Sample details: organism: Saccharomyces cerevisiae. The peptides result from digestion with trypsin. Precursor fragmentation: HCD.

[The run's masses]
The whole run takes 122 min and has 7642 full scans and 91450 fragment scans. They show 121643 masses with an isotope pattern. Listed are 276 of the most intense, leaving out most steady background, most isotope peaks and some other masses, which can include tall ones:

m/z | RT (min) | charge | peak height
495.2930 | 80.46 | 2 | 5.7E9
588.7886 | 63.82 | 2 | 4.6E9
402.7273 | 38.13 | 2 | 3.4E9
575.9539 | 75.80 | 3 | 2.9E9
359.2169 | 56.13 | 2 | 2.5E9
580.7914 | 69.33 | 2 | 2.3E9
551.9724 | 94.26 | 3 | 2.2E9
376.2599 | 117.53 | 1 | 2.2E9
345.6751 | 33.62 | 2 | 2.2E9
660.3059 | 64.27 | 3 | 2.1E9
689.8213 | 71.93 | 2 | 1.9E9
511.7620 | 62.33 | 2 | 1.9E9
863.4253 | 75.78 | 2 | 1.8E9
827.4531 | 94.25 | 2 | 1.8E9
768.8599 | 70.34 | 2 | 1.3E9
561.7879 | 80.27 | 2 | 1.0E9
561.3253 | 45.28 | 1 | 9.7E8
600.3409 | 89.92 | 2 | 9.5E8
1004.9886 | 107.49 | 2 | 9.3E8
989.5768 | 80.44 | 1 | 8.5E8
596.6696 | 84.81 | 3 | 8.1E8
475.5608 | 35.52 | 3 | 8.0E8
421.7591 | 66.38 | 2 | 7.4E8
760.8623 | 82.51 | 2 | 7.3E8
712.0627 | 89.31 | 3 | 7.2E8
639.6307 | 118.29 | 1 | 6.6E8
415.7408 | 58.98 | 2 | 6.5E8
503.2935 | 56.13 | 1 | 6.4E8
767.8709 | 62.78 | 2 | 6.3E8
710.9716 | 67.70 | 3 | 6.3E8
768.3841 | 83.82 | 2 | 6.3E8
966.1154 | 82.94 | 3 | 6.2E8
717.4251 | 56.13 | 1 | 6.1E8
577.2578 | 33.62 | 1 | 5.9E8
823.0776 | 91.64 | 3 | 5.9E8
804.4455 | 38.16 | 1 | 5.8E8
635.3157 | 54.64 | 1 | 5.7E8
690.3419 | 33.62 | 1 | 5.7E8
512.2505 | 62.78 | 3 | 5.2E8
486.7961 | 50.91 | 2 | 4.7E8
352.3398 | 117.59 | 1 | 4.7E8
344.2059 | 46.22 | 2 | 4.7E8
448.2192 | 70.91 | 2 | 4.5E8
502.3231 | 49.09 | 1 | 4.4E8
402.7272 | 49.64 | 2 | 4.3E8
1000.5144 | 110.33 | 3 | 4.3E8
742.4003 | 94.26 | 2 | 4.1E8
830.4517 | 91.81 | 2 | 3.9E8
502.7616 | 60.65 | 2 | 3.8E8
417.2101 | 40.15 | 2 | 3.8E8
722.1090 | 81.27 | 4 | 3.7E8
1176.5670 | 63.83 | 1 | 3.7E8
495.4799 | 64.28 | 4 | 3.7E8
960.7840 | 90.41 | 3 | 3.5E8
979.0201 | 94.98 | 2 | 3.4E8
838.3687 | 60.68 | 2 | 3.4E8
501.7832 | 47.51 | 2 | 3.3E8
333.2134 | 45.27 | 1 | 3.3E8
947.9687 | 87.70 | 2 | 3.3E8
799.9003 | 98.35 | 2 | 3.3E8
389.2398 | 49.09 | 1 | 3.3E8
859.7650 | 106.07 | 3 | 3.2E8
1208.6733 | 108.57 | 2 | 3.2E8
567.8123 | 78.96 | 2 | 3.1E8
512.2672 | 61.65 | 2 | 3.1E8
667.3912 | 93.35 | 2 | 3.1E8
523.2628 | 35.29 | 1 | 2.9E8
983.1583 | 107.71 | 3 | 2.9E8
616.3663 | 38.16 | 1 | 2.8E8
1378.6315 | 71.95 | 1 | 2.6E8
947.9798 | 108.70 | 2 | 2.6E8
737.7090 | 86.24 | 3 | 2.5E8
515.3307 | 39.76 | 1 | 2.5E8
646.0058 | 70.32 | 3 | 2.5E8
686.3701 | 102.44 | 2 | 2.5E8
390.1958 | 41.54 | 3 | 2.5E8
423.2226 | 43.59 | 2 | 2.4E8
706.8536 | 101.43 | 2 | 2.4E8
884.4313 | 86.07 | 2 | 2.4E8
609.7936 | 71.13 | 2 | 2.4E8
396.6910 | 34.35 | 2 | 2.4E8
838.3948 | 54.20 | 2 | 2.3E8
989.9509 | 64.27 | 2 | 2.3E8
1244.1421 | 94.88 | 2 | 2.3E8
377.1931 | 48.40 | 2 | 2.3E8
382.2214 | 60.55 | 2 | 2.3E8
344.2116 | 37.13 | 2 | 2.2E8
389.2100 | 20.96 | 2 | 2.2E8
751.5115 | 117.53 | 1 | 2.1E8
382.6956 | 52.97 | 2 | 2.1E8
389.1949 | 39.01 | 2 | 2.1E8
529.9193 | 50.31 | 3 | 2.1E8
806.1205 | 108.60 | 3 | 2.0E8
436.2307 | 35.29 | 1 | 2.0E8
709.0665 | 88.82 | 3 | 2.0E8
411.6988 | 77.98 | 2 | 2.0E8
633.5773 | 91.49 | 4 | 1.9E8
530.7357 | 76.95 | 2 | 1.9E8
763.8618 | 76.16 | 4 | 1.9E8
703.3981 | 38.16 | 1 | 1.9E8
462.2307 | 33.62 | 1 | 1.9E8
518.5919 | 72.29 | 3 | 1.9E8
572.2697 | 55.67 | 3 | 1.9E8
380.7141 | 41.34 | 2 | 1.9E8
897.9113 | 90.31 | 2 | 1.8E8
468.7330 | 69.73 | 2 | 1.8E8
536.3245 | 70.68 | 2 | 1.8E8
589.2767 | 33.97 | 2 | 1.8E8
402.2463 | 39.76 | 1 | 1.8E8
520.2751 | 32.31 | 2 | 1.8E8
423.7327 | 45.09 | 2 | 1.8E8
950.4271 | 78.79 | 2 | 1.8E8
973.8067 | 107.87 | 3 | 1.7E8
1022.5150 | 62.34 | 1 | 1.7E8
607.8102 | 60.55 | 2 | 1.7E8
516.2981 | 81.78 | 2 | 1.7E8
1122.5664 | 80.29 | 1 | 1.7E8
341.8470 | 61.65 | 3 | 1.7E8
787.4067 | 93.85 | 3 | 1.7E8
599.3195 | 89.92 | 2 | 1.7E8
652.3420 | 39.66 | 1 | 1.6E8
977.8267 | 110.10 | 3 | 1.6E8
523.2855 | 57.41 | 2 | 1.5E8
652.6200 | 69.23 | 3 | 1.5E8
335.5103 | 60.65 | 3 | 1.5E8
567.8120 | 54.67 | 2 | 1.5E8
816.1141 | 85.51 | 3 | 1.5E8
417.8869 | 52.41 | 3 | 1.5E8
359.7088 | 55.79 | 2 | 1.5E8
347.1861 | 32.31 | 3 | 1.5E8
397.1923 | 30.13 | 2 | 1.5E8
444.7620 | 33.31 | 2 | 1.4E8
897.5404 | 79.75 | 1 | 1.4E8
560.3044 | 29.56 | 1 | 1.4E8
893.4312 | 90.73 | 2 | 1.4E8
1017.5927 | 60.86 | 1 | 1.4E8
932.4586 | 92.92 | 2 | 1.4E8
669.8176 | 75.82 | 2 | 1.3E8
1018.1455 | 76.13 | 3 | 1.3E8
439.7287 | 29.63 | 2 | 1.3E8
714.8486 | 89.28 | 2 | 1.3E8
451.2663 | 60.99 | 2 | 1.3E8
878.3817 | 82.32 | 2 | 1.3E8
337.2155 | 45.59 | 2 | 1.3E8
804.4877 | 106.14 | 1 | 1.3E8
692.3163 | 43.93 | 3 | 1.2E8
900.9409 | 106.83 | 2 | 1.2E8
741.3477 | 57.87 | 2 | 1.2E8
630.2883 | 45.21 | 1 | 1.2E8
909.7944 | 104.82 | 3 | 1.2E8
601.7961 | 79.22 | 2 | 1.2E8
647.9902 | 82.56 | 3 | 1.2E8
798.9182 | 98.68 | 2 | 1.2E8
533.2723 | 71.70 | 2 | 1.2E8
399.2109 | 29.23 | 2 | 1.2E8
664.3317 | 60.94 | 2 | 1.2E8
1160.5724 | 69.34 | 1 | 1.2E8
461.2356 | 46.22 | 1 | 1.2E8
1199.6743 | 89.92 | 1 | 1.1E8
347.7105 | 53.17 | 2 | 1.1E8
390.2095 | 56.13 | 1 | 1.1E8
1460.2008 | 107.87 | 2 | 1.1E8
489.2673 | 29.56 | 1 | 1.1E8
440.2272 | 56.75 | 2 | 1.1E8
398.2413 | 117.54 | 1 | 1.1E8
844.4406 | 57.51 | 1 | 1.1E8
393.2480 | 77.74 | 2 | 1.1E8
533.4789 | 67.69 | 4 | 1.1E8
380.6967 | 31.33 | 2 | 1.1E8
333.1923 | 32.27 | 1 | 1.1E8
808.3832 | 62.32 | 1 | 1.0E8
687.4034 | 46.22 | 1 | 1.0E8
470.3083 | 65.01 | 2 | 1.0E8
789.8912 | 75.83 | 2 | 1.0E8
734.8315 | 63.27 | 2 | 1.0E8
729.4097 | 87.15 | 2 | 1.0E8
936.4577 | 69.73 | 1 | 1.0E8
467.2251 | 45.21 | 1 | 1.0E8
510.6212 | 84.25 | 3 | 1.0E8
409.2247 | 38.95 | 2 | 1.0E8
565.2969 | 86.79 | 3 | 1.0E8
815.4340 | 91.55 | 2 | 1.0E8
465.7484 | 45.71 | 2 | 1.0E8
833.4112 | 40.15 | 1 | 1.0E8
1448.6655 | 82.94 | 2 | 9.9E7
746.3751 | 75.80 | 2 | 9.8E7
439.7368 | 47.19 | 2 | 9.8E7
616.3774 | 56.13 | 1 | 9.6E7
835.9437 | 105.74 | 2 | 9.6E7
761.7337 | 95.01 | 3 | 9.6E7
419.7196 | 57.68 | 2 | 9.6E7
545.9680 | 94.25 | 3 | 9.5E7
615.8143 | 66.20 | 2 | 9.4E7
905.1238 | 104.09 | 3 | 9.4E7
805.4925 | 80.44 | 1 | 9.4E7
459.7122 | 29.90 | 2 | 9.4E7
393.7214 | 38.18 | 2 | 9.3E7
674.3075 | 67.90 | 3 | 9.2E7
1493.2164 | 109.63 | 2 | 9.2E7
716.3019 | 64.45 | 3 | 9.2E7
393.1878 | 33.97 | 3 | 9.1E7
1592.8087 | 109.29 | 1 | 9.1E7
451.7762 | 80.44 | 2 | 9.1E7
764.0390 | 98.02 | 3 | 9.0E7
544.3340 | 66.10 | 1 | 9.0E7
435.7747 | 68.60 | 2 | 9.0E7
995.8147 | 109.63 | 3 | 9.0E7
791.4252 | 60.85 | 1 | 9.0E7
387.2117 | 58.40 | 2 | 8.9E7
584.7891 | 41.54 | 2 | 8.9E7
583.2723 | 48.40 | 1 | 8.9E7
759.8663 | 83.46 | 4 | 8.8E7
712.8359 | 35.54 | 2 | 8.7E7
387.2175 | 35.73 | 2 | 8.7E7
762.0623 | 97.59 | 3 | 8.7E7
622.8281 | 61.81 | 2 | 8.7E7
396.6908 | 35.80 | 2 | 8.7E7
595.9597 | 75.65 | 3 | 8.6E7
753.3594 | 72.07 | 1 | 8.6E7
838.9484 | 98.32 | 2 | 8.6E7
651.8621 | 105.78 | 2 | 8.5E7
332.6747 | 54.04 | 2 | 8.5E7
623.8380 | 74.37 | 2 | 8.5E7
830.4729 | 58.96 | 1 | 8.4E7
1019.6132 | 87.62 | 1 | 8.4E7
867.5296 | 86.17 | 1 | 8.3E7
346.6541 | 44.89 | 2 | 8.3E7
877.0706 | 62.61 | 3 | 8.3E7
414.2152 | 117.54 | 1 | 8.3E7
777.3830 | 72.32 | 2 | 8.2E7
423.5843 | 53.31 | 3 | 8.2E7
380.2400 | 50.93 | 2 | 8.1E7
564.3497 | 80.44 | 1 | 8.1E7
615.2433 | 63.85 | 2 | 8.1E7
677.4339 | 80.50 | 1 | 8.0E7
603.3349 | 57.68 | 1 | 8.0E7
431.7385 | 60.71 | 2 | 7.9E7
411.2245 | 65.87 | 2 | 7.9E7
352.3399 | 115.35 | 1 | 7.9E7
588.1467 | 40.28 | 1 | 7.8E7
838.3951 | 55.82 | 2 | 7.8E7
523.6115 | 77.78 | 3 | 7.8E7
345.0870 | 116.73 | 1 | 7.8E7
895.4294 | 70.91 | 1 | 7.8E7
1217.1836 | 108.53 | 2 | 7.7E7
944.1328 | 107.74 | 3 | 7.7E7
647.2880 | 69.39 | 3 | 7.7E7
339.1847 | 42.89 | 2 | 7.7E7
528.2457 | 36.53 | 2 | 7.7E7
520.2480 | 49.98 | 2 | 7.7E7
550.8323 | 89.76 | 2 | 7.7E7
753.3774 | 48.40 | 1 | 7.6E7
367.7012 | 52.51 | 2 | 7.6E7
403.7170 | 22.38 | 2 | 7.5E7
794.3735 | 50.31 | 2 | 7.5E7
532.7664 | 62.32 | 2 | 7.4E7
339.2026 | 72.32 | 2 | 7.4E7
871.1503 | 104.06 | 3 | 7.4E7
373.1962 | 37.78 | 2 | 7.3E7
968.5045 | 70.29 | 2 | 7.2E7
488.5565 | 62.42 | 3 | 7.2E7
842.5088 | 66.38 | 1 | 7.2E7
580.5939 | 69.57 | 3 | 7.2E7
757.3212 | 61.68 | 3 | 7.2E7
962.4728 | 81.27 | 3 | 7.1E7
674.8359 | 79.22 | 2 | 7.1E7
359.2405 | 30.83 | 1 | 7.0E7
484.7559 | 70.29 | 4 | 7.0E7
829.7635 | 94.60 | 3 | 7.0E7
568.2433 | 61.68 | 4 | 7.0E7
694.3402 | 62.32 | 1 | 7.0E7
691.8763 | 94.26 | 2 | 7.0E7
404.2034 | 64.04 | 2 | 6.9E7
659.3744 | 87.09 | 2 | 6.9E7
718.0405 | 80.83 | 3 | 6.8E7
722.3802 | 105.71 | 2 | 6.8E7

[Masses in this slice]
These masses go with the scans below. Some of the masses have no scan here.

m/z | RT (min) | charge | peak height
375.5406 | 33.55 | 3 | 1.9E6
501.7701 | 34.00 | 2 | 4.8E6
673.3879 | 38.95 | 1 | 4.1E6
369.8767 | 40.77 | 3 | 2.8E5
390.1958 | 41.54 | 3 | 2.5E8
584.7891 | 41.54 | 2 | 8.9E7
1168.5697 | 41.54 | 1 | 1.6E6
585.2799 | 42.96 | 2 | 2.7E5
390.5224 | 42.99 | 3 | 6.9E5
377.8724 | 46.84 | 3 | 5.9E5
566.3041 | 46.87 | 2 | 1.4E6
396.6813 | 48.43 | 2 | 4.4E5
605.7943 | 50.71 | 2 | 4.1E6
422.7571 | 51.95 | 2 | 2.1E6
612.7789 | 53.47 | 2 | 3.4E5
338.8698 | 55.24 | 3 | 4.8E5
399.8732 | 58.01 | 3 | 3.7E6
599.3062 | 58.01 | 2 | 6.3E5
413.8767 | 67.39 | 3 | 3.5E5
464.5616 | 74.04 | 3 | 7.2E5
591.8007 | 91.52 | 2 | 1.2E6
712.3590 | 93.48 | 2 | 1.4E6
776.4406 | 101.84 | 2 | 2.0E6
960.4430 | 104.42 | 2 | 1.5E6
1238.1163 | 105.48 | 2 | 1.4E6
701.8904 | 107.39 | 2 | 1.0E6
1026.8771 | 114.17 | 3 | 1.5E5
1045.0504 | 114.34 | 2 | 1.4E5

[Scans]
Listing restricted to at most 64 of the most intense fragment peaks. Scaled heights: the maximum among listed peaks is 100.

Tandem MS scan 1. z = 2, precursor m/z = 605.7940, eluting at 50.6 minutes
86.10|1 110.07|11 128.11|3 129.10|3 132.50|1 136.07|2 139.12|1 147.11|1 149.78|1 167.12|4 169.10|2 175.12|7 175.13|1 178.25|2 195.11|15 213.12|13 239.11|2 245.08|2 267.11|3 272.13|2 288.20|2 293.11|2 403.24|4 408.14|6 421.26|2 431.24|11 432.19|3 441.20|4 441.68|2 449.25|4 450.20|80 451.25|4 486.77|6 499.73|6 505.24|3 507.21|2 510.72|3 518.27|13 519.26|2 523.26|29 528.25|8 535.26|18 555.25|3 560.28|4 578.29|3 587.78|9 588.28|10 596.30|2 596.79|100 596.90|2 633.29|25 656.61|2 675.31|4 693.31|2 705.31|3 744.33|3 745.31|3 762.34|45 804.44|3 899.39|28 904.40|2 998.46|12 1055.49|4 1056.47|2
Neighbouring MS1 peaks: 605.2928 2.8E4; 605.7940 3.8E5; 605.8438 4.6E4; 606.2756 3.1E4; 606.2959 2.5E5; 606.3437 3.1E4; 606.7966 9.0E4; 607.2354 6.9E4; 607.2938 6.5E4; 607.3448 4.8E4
Fragment ions: 86.10 [L/I immonium]; 110.07 [H immonium]; 128.11 [a1+]; 175.12 [y1+]; 195.11 [b2-H2O+]; 213.12 [b2+]; 239.11 [int(HE-CO)]; 245.08 [int(ED)]; 267.11 [int(HE)]; 272.13 [y2-NH3+]; 421.26 [a4+]; 431.24 [b4-H2O+]; 441.20 [y7-H2O++]; 441.68 [y7-NH3++]; 449.25 [b4+]; 450.20 [y7++]; 499.73 [y8++]; 518.27 [y4+]; 528.25 [y9++]; 560.28 [b5-H2O+]; 596.79 [precursor-H2O++]; 633.29 [y5+]; 675.31 [b6-H2O+]; 693.31 [b6+]; 744.33 [y6-H2O+]; 745.31 [y6-NH3+]; 762.34 [y6+]; 899.39 [y7+]; 998.46 [y8+]; 1055.49 [y9+]
Likeliest peptide: (ac)-LGVHEDTQNR
Estimated confidence: 85%

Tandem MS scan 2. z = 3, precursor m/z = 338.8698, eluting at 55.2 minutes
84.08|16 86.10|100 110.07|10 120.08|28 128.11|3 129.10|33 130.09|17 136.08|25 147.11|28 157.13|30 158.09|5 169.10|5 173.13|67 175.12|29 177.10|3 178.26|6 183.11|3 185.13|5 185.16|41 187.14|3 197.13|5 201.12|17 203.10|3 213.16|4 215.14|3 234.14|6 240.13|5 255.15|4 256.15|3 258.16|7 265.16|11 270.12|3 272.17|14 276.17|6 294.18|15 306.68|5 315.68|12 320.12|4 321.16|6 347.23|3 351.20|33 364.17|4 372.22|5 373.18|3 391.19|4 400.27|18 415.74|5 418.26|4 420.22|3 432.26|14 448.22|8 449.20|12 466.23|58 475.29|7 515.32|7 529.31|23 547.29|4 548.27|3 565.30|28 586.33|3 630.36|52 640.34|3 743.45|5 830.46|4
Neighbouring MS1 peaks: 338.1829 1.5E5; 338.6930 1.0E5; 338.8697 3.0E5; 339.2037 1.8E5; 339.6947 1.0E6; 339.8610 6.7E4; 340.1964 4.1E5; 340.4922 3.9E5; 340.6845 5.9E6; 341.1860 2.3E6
Fragment ions: 84.08 [K-NH3 immonium]; 86.10 [L/I immonium]; 157.13 [a2+]; 158.09 [y1-NH3+]; 175.12 [y1+]; 185.13 [b2+]; 255.15 [y2-NH3+]; 256.15 [y4-H2O++]; 265.16 [y4++]; 272.17 [y2+]; 306.68 [y5-H2O++]; 315.68 [y5++]; 400.27 [y3+]; 415.74 [y7++]; 529.31 [y4+]; 630.36 [y5+]; 743.45 [y6+]; 830.46 [y7+]
Likeliest peptide: ALSLTEKPR
Estimated confidence: 99%

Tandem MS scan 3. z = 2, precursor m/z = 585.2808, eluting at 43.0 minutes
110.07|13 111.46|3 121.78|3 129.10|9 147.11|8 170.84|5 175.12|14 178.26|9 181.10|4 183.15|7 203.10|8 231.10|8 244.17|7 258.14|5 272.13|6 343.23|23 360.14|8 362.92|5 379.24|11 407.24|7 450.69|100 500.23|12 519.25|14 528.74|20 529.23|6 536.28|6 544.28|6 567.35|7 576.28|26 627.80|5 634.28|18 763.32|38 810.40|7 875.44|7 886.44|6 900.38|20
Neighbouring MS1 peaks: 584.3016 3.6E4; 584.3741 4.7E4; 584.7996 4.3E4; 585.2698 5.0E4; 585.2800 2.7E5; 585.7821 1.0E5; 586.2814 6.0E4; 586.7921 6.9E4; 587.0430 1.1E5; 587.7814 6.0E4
Fragment ions: 110.07 [H immonium]; 175.12 [y1+]; 272.13 [y2-H2O+]; 407.24 [b4+]; 450.69 [y7++]; 500.23 [y8++]; 519.25 [y4+]; 528.74 [y9++]; 536.28 [b5+]; 576.28 [precursor-H2O++]; 634.28 [y5+]; 763.32 [y6+]; 900.38 [y7+]
Likeliest peptide: LGVHEDTQN(deam)R
Estimated confidence: 65%
Alternative assignments: LGVHEDTQ(deam)NR [30%]
These differ only in where the modification sits.

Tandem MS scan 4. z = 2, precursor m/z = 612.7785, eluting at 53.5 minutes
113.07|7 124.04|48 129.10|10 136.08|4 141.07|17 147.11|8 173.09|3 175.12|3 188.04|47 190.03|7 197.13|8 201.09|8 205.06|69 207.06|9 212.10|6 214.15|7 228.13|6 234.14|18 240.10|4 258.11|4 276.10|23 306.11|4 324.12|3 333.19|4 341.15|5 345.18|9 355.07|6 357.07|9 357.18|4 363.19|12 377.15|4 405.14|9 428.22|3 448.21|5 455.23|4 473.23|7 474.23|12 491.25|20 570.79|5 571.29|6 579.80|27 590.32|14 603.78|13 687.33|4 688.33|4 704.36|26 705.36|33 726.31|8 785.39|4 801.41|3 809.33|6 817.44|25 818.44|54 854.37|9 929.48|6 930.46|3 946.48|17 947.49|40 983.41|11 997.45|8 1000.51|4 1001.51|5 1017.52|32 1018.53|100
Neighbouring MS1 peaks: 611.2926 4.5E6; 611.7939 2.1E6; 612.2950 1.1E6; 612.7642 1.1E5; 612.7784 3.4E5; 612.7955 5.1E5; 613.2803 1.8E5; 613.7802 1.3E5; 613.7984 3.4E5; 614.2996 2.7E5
Fragment ions: 136.08 [Y immonium]; 175.12 [y1+]; 214.15 [a2+]; 333.19 [y3+]; 448.21 [y4+]; 603.78 [precursor-H2O++]; 726.31 [y6+]; 854.37 [y7+]; 983.41 [y8+]
Likeliest peptide: QIEQDYDSAR
Estimated confidence: 90%

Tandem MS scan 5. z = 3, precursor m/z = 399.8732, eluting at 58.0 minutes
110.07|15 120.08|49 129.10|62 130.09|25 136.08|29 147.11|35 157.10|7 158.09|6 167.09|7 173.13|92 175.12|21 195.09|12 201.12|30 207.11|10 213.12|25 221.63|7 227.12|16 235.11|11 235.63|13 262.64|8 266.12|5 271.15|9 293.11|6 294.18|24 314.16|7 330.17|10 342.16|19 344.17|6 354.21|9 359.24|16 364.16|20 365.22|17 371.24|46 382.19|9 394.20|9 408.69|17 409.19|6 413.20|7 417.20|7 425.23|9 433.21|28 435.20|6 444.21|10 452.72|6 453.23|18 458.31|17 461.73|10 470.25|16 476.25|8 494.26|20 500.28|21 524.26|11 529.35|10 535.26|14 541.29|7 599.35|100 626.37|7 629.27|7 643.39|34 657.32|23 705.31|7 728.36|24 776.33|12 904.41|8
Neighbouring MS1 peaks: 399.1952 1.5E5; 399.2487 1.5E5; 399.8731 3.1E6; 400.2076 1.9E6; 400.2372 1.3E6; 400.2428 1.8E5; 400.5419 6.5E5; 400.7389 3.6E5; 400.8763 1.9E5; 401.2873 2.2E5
Fragment ions: 110.07 [H immonium]; 120.08 [F immonium]; 129.10 [y1-H2O+]; 130.09 [y1-NH3+]; 136.08 [Y immonium]; 147.11 [y1+]; 158.09 [b3-H2O++]; 167.09 [int(GH-CO)]; 195.09 [int(GH)]; 227.12 [b4-NH3++]; 235.63 [b4++]; 262.64 [b5-NH3++]; 266.12 [int(GHA)]; 271.15 [b5++]; 293.11 [int(YE)]; 294.18 [y2+]; 344.17 [b6-NH3++]; 365.22 [y3+]; 394.20 [precursor-NH3+++]; 408.69 [b7-NH3++]; 417.20 [b7++]; 433.21 [y7++]; 444.21 [b8-NH3++]; 452.72 [b8++]; 453.23 [b4-NH3+]; 461.73 [y8++]; 470.25 [b4+]; 476.25 [y4-H2O+]; 494.26 [y4+]; 524.26 [b5-NH3+]; 535.26 [y9++]; 541.29 [b5+]; 657.32 [y5+]; 728.36 [y6+]
Likeliest peptide: KFGHAYEAFK
Estimated confidence: 99%

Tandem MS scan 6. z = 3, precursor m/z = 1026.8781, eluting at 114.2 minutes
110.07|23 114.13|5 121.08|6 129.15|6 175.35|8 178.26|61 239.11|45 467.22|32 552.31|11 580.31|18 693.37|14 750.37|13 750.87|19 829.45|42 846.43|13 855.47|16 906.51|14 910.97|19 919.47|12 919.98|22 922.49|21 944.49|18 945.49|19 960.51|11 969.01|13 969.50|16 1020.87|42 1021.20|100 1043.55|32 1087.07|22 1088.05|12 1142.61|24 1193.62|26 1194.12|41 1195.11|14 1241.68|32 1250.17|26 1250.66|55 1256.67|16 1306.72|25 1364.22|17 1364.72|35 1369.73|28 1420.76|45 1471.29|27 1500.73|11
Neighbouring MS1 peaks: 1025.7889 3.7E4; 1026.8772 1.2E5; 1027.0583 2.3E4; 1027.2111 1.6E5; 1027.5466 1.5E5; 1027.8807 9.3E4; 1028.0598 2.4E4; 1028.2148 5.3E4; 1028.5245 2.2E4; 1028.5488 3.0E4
Fragment ions: 110.07 [H immonium]; 467.22 [b4+]; 580.31 [b5+]; 1020.87 [precursor-H2O+++]; 1021.20 [precursor-NH3+++]; 1193.62 [y20++]; 1194.12 [b21++]; 1250.17 [y21++]; 1250.66 [y21++ M+1]; 1256.67 [b11+]; 1306.72 [y22++]
Likeliest peptide: TDHLLLSELFSSLM(ox)SLEDLILQKFNR
Estimated confidence: 55%

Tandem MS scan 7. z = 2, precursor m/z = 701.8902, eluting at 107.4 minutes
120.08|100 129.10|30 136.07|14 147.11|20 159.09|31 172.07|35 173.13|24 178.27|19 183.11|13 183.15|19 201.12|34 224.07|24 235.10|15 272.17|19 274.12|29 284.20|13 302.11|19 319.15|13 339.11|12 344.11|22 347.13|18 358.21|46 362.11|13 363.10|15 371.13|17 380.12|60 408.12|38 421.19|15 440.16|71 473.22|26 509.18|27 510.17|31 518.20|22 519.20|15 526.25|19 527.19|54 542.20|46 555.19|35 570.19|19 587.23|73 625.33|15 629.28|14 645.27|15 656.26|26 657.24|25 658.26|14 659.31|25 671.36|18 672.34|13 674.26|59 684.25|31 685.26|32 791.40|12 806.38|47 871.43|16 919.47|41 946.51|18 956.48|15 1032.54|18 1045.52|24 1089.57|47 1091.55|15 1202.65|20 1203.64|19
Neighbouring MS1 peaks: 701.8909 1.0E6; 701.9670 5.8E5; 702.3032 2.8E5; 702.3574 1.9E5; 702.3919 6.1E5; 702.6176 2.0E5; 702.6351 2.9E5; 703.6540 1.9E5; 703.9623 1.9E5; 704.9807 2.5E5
Fragment ions: 120.08 [F immonium]; 129.10 [y1-H2O+]; 147.11 [y1+]; 159.09 [W immonium]; 173.13 [a2+]; 183.11 [b2-H2O+]; 201.12 [b2+]; 358.21 [y4+]; 659.31 [y6+]; 806.38 [y7+]; 919.47 [y8+]; 1032.54 [y9+]; 1089.57 [y10+]; 1202.65 [y11+]
Likeliest peptide: VTIGLLFWDGPGK
Estimated confidence: 99%

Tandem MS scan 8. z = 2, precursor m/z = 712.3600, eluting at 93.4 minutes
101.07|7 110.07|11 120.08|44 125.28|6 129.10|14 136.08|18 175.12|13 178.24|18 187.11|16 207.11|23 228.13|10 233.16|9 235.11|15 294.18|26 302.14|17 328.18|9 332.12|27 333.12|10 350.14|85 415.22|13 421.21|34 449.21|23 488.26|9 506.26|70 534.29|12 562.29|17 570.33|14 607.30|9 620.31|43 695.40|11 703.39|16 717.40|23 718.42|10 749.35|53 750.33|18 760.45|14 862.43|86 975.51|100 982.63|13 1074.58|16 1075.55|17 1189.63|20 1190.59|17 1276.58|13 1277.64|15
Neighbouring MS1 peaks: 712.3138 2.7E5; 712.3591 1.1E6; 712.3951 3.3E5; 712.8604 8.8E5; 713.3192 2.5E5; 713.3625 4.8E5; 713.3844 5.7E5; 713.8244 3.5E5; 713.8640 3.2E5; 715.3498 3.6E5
Fragment ions: 120.08 [F immonium]; 129.10 [y1-H2O+]; 207.11 [a2+]; 235.11 [b2+]; 294.18 [y2+]; 302.14 [int(SDV)]; 332.12 [b3-H2O+]; 350.14 [b3+]; 415.22 [int(SDVL)]; 421.21 [a4+]; 449.21 [b4+]; 488.26 [y8++]; 506.26 [y4+]; 562.29 [b5+]; 620.31 [y5+]; 749.35 [y6+]; 862.43 [y7+]; 975.51 [y8+]; 1074.58 [y9+]; 1189.63 [y10+]
Likeliest peptide: FSDVLLENPDFK
Estimated confidence: 99%

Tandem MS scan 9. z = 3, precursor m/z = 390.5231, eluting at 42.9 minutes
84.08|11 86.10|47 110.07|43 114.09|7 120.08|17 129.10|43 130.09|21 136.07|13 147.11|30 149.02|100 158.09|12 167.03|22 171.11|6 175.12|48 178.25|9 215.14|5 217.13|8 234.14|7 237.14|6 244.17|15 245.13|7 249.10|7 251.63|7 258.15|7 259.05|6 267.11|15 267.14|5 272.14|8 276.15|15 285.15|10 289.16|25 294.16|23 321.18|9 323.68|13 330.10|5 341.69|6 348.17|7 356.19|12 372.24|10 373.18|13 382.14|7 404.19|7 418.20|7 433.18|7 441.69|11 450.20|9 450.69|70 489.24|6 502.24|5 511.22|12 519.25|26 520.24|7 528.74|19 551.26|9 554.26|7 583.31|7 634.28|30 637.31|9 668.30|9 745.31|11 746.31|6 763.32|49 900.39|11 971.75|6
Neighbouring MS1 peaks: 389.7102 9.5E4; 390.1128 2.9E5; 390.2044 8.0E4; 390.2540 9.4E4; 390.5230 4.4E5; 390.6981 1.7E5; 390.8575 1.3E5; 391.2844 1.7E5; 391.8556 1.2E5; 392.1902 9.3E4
Fragment ions: 86.10 [L/I immonium]; 110.07 [H immonium]; 158.09 [y1-NH3+]; 171.11 [b2+]; 175.12 [y1+]; 237.14 [int(VH)]; 249.10 [int(HE-H2O)]; 267.11 [int(HE)]; 272.14 [y2-NH3+]; 289.16 [y2+]; 294.16 [int(GVH)]; 382.14 [int(HED)]; 418.20 [y3+]; 441.69 [y7-H2O++]; 450.69 [y7++]; 519.25 [y4+]; 528.74 [y9++]; 634.28 [y5+]; 745.31 [y6-H2O+]; 746.31 [y6-NH3+]; 763.32 [y6+]; 900.39 [y7+]
Likeliest peptide: LGVHEDTQ(deam)NR
Estimated confidence: 90%
Alternative assignments: LGVHEDTQN(deam)R [5%]
These differ only in where the modification sits.

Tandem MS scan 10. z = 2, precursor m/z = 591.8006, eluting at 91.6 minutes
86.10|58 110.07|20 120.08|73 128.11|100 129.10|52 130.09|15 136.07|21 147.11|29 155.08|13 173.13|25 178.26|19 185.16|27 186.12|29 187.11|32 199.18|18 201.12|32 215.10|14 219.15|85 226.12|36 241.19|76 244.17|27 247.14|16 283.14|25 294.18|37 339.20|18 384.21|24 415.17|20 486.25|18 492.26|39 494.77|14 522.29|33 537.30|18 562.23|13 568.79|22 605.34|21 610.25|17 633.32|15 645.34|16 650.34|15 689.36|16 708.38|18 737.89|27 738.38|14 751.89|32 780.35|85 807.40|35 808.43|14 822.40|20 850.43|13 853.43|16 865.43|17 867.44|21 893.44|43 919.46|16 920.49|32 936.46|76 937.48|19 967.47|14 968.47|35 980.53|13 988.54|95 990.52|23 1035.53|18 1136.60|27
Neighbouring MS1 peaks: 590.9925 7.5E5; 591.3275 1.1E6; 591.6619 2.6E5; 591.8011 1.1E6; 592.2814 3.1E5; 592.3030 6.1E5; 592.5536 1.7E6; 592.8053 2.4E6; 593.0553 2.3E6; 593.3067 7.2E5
Fragment ions: 120.08 [F immonium]; 129.10 [y1-H2O+]; 130.09 [y1-NH3+]; 147.11 [y1+]; 219.15 [a2+]; 247.14 [b2+]; 522.29 [y4+]; 708.38 [y5+]; 822.40 [y6+]; 936.46 [y7+]; 1035.53 [y8+]
Likeliest peptide: FVNNWFVEK
Estimated confidence: 99%

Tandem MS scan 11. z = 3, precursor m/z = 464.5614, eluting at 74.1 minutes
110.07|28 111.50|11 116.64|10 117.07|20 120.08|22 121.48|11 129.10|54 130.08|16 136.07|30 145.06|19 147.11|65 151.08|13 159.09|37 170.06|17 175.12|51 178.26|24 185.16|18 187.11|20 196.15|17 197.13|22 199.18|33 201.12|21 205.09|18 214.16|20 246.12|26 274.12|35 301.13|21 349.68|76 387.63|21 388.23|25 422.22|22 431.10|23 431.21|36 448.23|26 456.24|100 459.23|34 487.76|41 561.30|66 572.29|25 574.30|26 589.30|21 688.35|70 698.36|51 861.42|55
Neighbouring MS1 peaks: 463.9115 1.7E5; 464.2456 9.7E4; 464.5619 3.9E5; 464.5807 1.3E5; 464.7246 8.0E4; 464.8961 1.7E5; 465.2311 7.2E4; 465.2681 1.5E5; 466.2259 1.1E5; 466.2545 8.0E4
Fragment ions: 110.07 [H immonium]; 117.07 [a2+]; 136.07 [Y immonium]; 145.06 [b2+]; 159.09 [W immonium]; 175.12 [y1+]; 349.68 [y6++]; 431.21 [y7++]; 487.76 [y8++]; 561.30 [y5+]; 572.29 [y9-NH3++]; 698.36 [y6+]; 861.42 [y7+]
Likeliest peptide: GSSWLYHSDAIR
Estimated confidence: 99%

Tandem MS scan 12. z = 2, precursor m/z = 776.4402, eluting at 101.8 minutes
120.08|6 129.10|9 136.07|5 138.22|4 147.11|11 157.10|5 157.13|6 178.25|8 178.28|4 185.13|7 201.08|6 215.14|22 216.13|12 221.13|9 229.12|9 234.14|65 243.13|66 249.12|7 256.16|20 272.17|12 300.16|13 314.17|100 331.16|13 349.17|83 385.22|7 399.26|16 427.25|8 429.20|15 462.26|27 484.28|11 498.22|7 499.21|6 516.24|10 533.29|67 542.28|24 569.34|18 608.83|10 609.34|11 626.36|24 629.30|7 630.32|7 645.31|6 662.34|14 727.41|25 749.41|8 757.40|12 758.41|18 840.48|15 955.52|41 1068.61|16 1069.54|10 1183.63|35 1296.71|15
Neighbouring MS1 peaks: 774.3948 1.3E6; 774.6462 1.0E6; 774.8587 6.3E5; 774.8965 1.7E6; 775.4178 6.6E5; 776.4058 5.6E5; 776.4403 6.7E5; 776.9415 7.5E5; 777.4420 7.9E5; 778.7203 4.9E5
Fragment ions: 129.10 [a2+]; 157.10 [b2+]; 256.16 [b3+]; 272.17 [y2+]; 484.28 [b5+]; 569.34 [y5+]; 609.34 [y6-NH3+]; 626.36 [y6+]; 727.41 [y7+]; 840.48 [y8+]; 955.52 [y9+]; 1068.61 [y10+]; 1183.63 [y11+]; 1296.71 [y12+]
Likeliest peptide: VGVLDIDLTGPSLPR
Estimated confidence: 99%

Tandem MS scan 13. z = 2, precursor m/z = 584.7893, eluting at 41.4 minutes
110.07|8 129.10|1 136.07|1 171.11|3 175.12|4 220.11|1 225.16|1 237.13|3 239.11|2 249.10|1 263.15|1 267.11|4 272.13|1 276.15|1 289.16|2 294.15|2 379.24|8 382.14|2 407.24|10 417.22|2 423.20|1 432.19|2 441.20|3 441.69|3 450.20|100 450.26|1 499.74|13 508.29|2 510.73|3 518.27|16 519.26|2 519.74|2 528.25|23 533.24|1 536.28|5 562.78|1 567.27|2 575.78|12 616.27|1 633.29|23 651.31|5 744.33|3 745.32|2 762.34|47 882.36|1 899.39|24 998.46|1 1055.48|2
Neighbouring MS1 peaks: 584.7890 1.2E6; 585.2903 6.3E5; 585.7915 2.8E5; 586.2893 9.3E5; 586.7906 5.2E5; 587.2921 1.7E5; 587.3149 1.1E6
Relative to scan 9, the neutral mass is about 0.98 Da lighter. The peaks in common include that scan's b2+, y1+ and y2+. Moved by the same mass: that scan's y3+ to 417.22, y4+ to 518.27, y5+ to 633.29, y6+ to 762.34, y7+ to 899.39.
Fragment ions: 110.07 [H immonium]; 171.11 [b2+]; 175.12 [y1+]; 237.13 [int(VH)]; 239.11 [int(HE-CO)]; 249.10 [int(HE-H2O)]; 267.11 [int(HE)]; 272.13 [y2-NH3+]; 289.16 [y2+]; 294.15 [int(GVH)]; 379.24 [a4+]; 382.14 [int(HED)]; 407.24 [b4+]; 417.22 [y3+]; 423.20 [int(GVHE)]; 441.20 [y7-H2O++]; 441.69 [y7-NH3++]; 450.20 [y7++]; 499.74 [y8++]; 508.29 [a5+]; 518.27 [y4+]; 528.25 [y9++]; 536.28 [b5+]; 575.78 [precursor-H2O++]; 633.29 [y5+]; 651.31 [b6+]; 744.33 [y6-H2O+]; 762.34 [y6+]; 882.36 [y7-NH3+]; 899.39 [y7+]; 998.46 [y8+]; 1055.48 [y9+]
Likeliest peptide: LGVHEDTQNR
Estimated confidence: 99%

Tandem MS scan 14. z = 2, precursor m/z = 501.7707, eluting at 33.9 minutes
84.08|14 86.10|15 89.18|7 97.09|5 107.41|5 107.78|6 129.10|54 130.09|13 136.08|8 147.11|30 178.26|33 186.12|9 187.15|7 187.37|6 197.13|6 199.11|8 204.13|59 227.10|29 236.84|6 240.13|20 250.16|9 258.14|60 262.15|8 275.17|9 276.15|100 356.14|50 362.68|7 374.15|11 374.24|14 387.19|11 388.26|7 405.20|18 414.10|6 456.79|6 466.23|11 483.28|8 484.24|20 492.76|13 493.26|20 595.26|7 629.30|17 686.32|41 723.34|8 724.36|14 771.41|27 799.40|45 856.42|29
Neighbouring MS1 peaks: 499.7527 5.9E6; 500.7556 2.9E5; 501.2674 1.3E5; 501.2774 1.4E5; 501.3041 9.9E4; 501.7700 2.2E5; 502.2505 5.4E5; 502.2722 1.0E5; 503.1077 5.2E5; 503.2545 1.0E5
Fragment ions: 84.08 [K-NH3 immonium]; 86.10 [L/I immonium]; 129.10 [y1-H2O+]; 130.09 [y1-NH3+]; 136.08 [Y immonium]; 147.11 [y1+]; 186.12 [y2-H2O+]; 204.13 [y2+]; 240.13 [b2-H2O+]; 258.14 [b2+]; 275.17 [y3+]; 388.26 [y4+]; 492.76 [precursor-H2O++]; 493.26 [precursor-NH3++]; 771.41 [a7+]; 799.40 [b7+]; 856.42 [b8+]
Likeliest peptide: Q(deam)KGHYLAGK
Estimated confidence: 60%
Alternative assignments: RASANEGLGK [30%]
The evidence is split between these peptides.

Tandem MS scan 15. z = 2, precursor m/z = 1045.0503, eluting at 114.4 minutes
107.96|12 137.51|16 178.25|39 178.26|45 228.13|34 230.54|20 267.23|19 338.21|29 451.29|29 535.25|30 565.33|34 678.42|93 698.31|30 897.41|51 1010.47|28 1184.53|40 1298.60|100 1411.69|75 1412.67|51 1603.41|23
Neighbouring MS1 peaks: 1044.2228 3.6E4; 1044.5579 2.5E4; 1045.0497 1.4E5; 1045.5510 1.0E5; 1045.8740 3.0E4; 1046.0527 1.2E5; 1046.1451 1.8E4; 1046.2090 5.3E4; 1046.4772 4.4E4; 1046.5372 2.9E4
Fragment ions: 228.13 [int(LN)]; 338.21 [b3+]; 451.29 [b4+]; 535.25 [y5+]; 565.33 [b5+]; 678.42 [b6+]; 698.31 [y6+]; 897.41 [y8+]; 1010.47 [y9+]; 1184.53 [y11+]; 1298.60 [y12+]; 1411.69 [y13+]
Likeliest peptide: (pyro)-QLLLNILNSSIAQYSGSER
Estimated confidence: 99%

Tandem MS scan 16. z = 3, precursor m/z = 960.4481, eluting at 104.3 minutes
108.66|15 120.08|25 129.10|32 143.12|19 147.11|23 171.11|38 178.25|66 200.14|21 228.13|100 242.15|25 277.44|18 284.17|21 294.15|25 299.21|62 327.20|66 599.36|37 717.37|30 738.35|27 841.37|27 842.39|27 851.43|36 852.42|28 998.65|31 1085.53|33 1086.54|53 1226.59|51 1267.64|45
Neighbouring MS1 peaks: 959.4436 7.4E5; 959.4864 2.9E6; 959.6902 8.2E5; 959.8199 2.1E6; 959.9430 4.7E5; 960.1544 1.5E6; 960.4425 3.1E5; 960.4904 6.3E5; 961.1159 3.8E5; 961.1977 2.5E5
Fragment ions: nothing assigned
Likeliest peptide: no confident match

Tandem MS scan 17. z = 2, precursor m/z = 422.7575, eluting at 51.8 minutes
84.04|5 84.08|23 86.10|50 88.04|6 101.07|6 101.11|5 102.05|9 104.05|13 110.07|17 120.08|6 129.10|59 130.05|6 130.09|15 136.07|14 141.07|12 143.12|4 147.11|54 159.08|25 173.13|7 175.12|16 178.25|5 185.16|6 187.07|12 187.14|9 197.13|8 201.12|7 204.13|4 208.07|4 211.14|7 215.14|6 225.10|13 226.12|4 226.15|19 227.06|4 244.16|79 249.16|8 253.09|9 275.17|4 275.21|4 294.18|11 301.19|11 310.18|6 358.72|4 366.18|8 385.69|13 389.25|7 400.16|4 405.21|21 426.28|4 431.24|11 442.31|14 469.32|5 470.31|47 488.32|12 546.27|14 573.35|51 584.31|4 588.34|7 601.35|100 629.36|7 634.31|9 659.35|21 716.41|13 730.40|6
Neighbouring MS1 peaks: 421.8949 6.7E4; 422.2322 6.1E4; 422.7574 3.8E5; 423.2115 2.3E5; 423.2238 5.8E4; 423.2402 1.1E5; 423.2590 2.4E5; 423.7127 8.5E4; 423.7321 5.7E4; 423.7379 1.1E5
Fragment ions: nothing assigned
Likeliest peptide: no reliable match

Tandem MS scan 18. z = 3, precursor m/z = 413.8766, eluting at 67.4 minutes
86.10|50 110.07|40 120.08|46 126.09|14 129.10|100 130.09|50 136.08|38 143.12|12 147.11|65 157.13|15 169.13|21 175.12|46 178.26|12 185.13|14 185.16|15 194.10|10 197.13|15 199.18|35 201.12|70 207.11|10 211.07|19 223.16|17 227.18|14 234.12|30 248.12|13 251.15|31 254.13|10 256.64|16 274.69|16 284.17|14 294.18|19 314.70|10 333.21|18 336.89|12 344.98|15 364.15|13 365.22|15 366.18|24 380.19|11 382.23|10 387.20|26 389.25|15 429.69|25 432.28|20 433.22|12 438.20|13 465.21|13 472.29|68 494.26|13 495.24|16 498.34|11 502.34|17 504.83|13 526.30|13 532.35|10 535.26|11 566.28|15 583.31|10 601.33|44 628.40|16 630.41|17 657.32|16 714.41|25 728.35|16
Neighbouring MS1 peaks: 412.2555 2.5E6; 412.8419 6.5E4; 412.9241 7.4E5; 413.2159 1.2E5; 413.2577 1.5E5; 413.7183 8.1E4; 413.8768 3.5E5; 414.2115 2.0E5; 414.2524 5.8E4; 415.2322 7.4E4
Against scan 5, the neutral mass is about 42.01 Da heavier. Shared peaks include that scan's y1+, y2+, y3+, y4+, y5+, y6+, y7++ and y9++. Moved by the same mass, divided by the ion's charge: scan 5's b4++ to 256.64, b7++ to 438.20.
Fragment ions: 110.07 [H immonium]; 120.08 [F immonium]; 129.10 [y1-H2O+]; 130.09 [y1-NH3+]; 136.08 [Y immonium]; 143.12 [a1+]; 147.11 [y1+]; 248.12 [b4-NH3++]; 256.64 [b4++]; 294.18 [y2+]; 364.15 [int(AYE)]; 365.22 [y3+]; 429.69 [b7-NH3++]; 433.22 [y7++]; 438.20 [b7++]; 465.21 [b8-NH3++]; 494.26 [y4+]; 495.24 [b4-NH3+]; 535.26 [y9++]; 566.28 [b5-NH3+]; 657.32 [y5+]; 728.35 [y6+]
Likeliest peptide: (ac)-KFGHAYEAFK
Estimated confidence: 65%
Alternative assignments: K(ac)FGHAYEAFK [20%]
These differ only in where the modification sits.

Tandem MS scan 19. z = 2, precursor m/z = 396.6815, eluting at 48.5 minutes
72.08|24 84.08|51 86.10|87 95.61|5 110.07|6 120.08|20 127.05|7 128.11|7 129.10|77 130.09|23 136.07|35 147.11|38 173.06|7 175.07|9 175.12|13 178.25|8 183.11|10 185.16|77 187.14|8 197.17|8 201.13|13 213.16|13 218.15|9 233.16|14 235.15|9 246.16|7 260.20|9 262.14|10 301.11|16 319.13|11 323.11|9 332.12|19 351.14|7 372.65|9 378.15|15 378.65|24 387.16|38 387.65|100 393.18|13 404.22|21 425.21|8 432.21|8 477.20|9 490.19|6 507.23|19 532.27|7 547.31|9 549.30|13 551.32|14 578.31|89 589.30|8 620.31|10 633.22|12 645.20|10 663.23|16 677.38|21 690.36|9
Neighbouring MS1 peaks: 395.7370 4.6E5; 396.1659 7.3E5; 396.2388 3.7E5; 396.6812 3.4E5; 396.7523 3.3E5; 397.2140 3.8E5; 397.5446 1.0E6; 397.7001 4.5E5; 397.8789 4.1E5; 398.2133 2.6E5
Fragment ions: 84.08 [K-NH3 immonium]; 86.10 [L/I immonium]; 129.10 [y1-H2O+]; 130.09 [y1-NH3+]; 147.11 [y1+]; 173.06 [b2+]; 262.14 [y2+]; 393.18 [y3+]; 490.19 [y4-NH3+]; 507.23 [y4+]; 620.31 [y5+]
Likeliest peptide: GDLNMDK
Estimated confidence: 98%

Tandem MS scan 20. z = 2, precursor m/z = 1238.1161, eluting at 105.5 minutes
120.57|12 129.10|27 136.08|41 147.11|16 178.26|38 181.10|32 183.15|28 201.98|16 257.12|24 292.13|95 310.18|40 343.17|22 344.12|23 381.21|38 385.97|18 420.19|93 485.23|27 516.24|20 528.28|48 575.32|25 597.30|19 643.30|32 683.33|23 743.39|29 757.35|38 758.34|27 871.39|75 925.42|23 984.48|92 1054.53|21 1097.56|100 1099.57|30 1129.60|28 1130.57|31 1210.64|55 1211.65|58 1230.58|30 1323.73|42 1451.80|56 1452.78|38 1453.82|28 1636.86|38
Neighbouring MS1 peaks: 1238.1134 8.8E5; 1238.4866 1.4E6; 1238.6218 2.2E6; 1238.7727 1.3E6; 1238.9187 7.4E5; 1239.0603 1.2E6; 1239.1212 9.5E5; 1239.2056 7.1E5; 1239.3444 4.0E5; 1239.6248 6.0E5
Fragment ions: 129.10 [y1-H2O+]; 136.08 [Y immonium]; 147.11 [y1+]; 257.12 [int(QQ)]; 292.13 [b2+]; 310.18 [y2+]; 344.12 [int(NND)]; 381.21 [y3+]; 420.19 [b3+]; 485.23 [int(QLNE)]; 516.24 [b4-NH3+]; 528.28 [y4+]; 597.30 [y10-NH3++]; 643.30 [y5+]; 757.35 [y6+]; 758.34 [b6-H2O+]; 871.39 [y7+]; 984.48 [y8+]; 1097.56 [y9+]; 1210.64 [y10+]; 1211.65 [y10+ M+1]; 1323.73 [y11+]; 1451.80 [y13+]
Likeliest peptide: YQQLNETM(ox)GALLLLNNDFAYK
Estimated confidence: 99%

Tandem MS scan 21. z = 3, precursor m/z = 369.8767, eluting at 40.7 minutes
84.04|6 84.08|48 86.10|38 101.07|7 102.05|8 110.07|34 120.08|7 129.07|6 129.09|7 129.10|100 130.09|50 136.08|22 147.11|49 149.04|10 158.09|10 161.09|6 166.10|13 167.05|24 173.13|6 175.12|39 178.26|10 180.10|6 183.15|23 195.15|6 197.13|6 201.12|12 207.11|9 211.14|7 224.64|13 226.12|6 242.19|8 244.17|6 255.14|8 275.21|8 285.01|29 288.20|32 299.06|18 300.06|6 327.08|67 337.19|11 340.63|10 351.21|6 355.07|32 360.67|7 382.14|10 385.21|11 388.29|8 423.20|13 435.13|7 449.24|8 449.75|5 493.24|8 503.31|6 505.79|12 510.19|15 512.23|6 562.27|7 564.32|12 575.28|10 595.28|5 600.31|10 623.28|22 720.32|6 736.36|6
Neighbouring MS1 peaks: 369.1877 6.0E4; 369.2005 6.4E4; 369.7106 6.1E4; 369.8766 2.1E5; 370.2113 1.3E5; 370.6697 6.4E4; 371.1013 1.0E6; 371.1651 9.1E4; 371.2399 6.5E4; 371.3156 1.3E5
Fragment ions: 84.04 [E-H2O immonium]; 84.08 [K-NH3 immonium]; 86.10 [L/I immonium]; 102.05 [E immonium]; 110.07 [H immonium]; 129.10 [y1-H2O+]; 130.09 [y1-NH3+]; 147.11 [y1+]; 183.15 [a2+]; 211.14 [b2+]; 275.21 [y2+]; 360.67 [b7++]; 382.14 [int(HED)]; 385.21 [y6++]; 388.29 [y3+]; 449.24 [y8++]; 503.31 [y4+]; 505.79 [y9++]; 720.32 [b7+]
Likeliest peptide: PLGAHEDIKK
Estimated confidence: 99%

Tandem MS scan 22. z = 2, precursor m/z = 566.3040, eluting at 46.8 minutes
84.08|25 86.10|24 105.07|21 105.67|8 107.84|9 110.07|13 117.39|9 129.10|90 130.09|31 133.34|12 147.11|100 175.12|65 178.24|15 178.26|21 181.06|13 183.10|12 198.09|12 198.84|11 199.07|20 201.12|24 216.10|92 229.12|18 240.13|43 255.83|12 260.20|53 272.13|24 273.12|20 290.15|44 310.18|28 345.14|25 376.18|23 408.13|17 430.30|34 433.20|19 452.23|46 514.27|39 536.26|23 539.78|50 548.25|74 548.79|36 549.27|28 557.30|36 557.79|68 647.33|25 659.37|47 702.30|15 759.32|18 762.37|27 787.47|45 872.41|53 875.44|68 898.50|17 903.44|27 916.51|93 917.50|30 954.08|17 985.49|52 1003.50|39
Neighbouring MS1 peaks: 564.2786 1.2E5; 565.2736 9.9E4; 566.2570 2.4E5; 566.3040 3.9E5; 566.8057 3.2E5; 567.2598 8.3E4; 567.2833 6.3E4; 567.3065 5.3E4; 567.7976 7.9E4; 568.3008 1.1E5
Fragment ions: 84.08 [K-NH3 immonium]; 86.10 [L/I immonium]; 129.10 [y1-H2O+]; 130.09 [y1-NH3+]; 147.11 [y1+]; 198.09 [b2-H2O+]; 199.07 [b2-NH3+]; 216.10 [b2+]; 260.20 [y2+]; 345.14 [b3+]; 430.30 [y4+]; 514.27 [y9-NH3++]; 557.30 [precursor-H2O++]; 557.79 [precursor-NH3++]; 659.37 [y6+]; 702.30 [b6+]; 759.32 [b7+]; 787.47 [y7+]; 872.41 [b8+]; 898.50 [y8-H2O+]; 916.51 [y8+]; 985.49 [b9+]
Likeliest peptide: SQEKNDGLLK
Estimated confidence: 99%

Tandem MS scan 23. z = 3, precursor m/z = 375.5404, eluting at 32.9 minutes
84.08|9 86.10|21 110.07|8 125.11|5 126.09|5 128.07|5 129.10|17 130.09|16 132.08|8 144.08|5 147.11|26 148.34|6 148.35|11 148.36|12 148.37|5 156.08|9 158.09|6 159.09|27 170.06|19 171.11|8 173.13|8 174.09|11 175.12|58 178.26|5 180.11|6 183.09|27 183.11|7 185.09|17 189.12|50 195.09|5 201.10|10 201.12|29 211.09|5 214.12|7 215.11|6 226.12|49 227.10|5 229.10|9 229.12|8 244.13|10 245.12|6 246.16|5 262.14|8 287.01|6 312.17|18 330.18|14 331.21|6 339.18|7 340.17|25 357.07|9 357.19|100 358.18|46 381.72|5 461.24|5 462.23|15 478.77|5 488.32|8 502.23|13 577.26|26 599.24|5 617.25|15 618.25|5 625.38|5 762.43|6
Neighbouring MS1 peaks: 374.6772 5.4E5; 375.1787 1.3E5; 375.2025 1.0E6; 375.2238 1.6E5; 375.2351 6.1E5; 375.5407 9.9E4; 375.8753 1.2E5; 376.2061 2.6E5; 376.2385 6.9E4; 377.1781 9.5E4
Fragment ions: 86.10 [L/I immonium]; 110.07 [H immonium]; 158.09 [y1-NH3+]; 175.12 [y1+]; 226.12 [b3+]; 381.72 [y6++]; 478.77 [y8++]; 488.32 [y4+]; 625.38 [y5+]; 762.43 [y6+]
Likeliest peptide: APGHHHTLVR
Estimated confidence: 99%

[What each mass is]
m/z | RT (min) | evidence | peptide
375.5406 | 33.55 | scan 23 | APGHHHTLVR
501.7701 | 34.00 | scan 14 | Q(deam)KGHYLAGK (uncertain)
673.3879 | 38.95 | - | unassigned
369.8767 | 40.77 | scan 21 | PLGAHEDIKK
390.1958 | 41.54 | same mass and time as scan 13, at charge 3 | LGVHEDTQNR
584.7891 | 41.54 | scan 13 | LGVHEDTQNR
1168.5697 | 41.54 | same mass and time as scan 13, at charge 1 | LGVHEDTQNR
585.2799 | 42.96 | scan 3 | LGVHEDTQN(deam)R (site uncertain)
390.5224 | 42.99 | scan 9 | LGVHEDTQ(deam)NR (site uncertain)
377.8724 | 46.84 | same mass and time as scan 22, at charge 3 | SQEKNDGLLK
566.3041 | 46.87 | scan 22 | SQEKNDGLLK
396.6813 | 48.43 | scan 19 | GDLNMDK
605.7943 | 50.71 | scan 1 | (ac)-LGVHEDTQNR
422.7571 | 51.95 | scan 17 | unassigned
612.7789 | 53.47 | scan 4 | QIEQDYDSAR
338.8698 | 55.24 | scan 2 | ALSLTEKPR
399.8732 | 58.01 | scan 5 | KFGHAYEAFK
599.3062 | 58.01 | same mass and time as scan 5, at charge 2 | KFGHAYEAFK
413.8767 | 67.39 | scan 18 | (ac)-KFGHAYEAFK (site uncertain)
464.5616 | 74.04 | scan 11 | GSSWLYHSDAIR
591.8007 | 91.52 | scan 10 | FVNNWFVEK
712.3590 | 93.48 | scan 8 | FSDVLLENPDFK
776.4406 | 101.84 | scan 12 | VGVLDIDLTGPSLPR
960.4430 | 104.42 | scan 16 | unassigned
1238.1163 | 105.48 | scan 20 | YQQLNETM(ox)GALLLLNNDFAYK
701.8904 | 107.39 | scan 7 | VTIGLLFWDGPGK
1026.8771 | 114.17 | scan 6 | TDHLLLSELFSSLM(ox)SLEDLILQKFNR (uncertain)
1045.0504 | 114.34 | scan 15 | (pyro)-QLLLNILNSSIAQYSGSER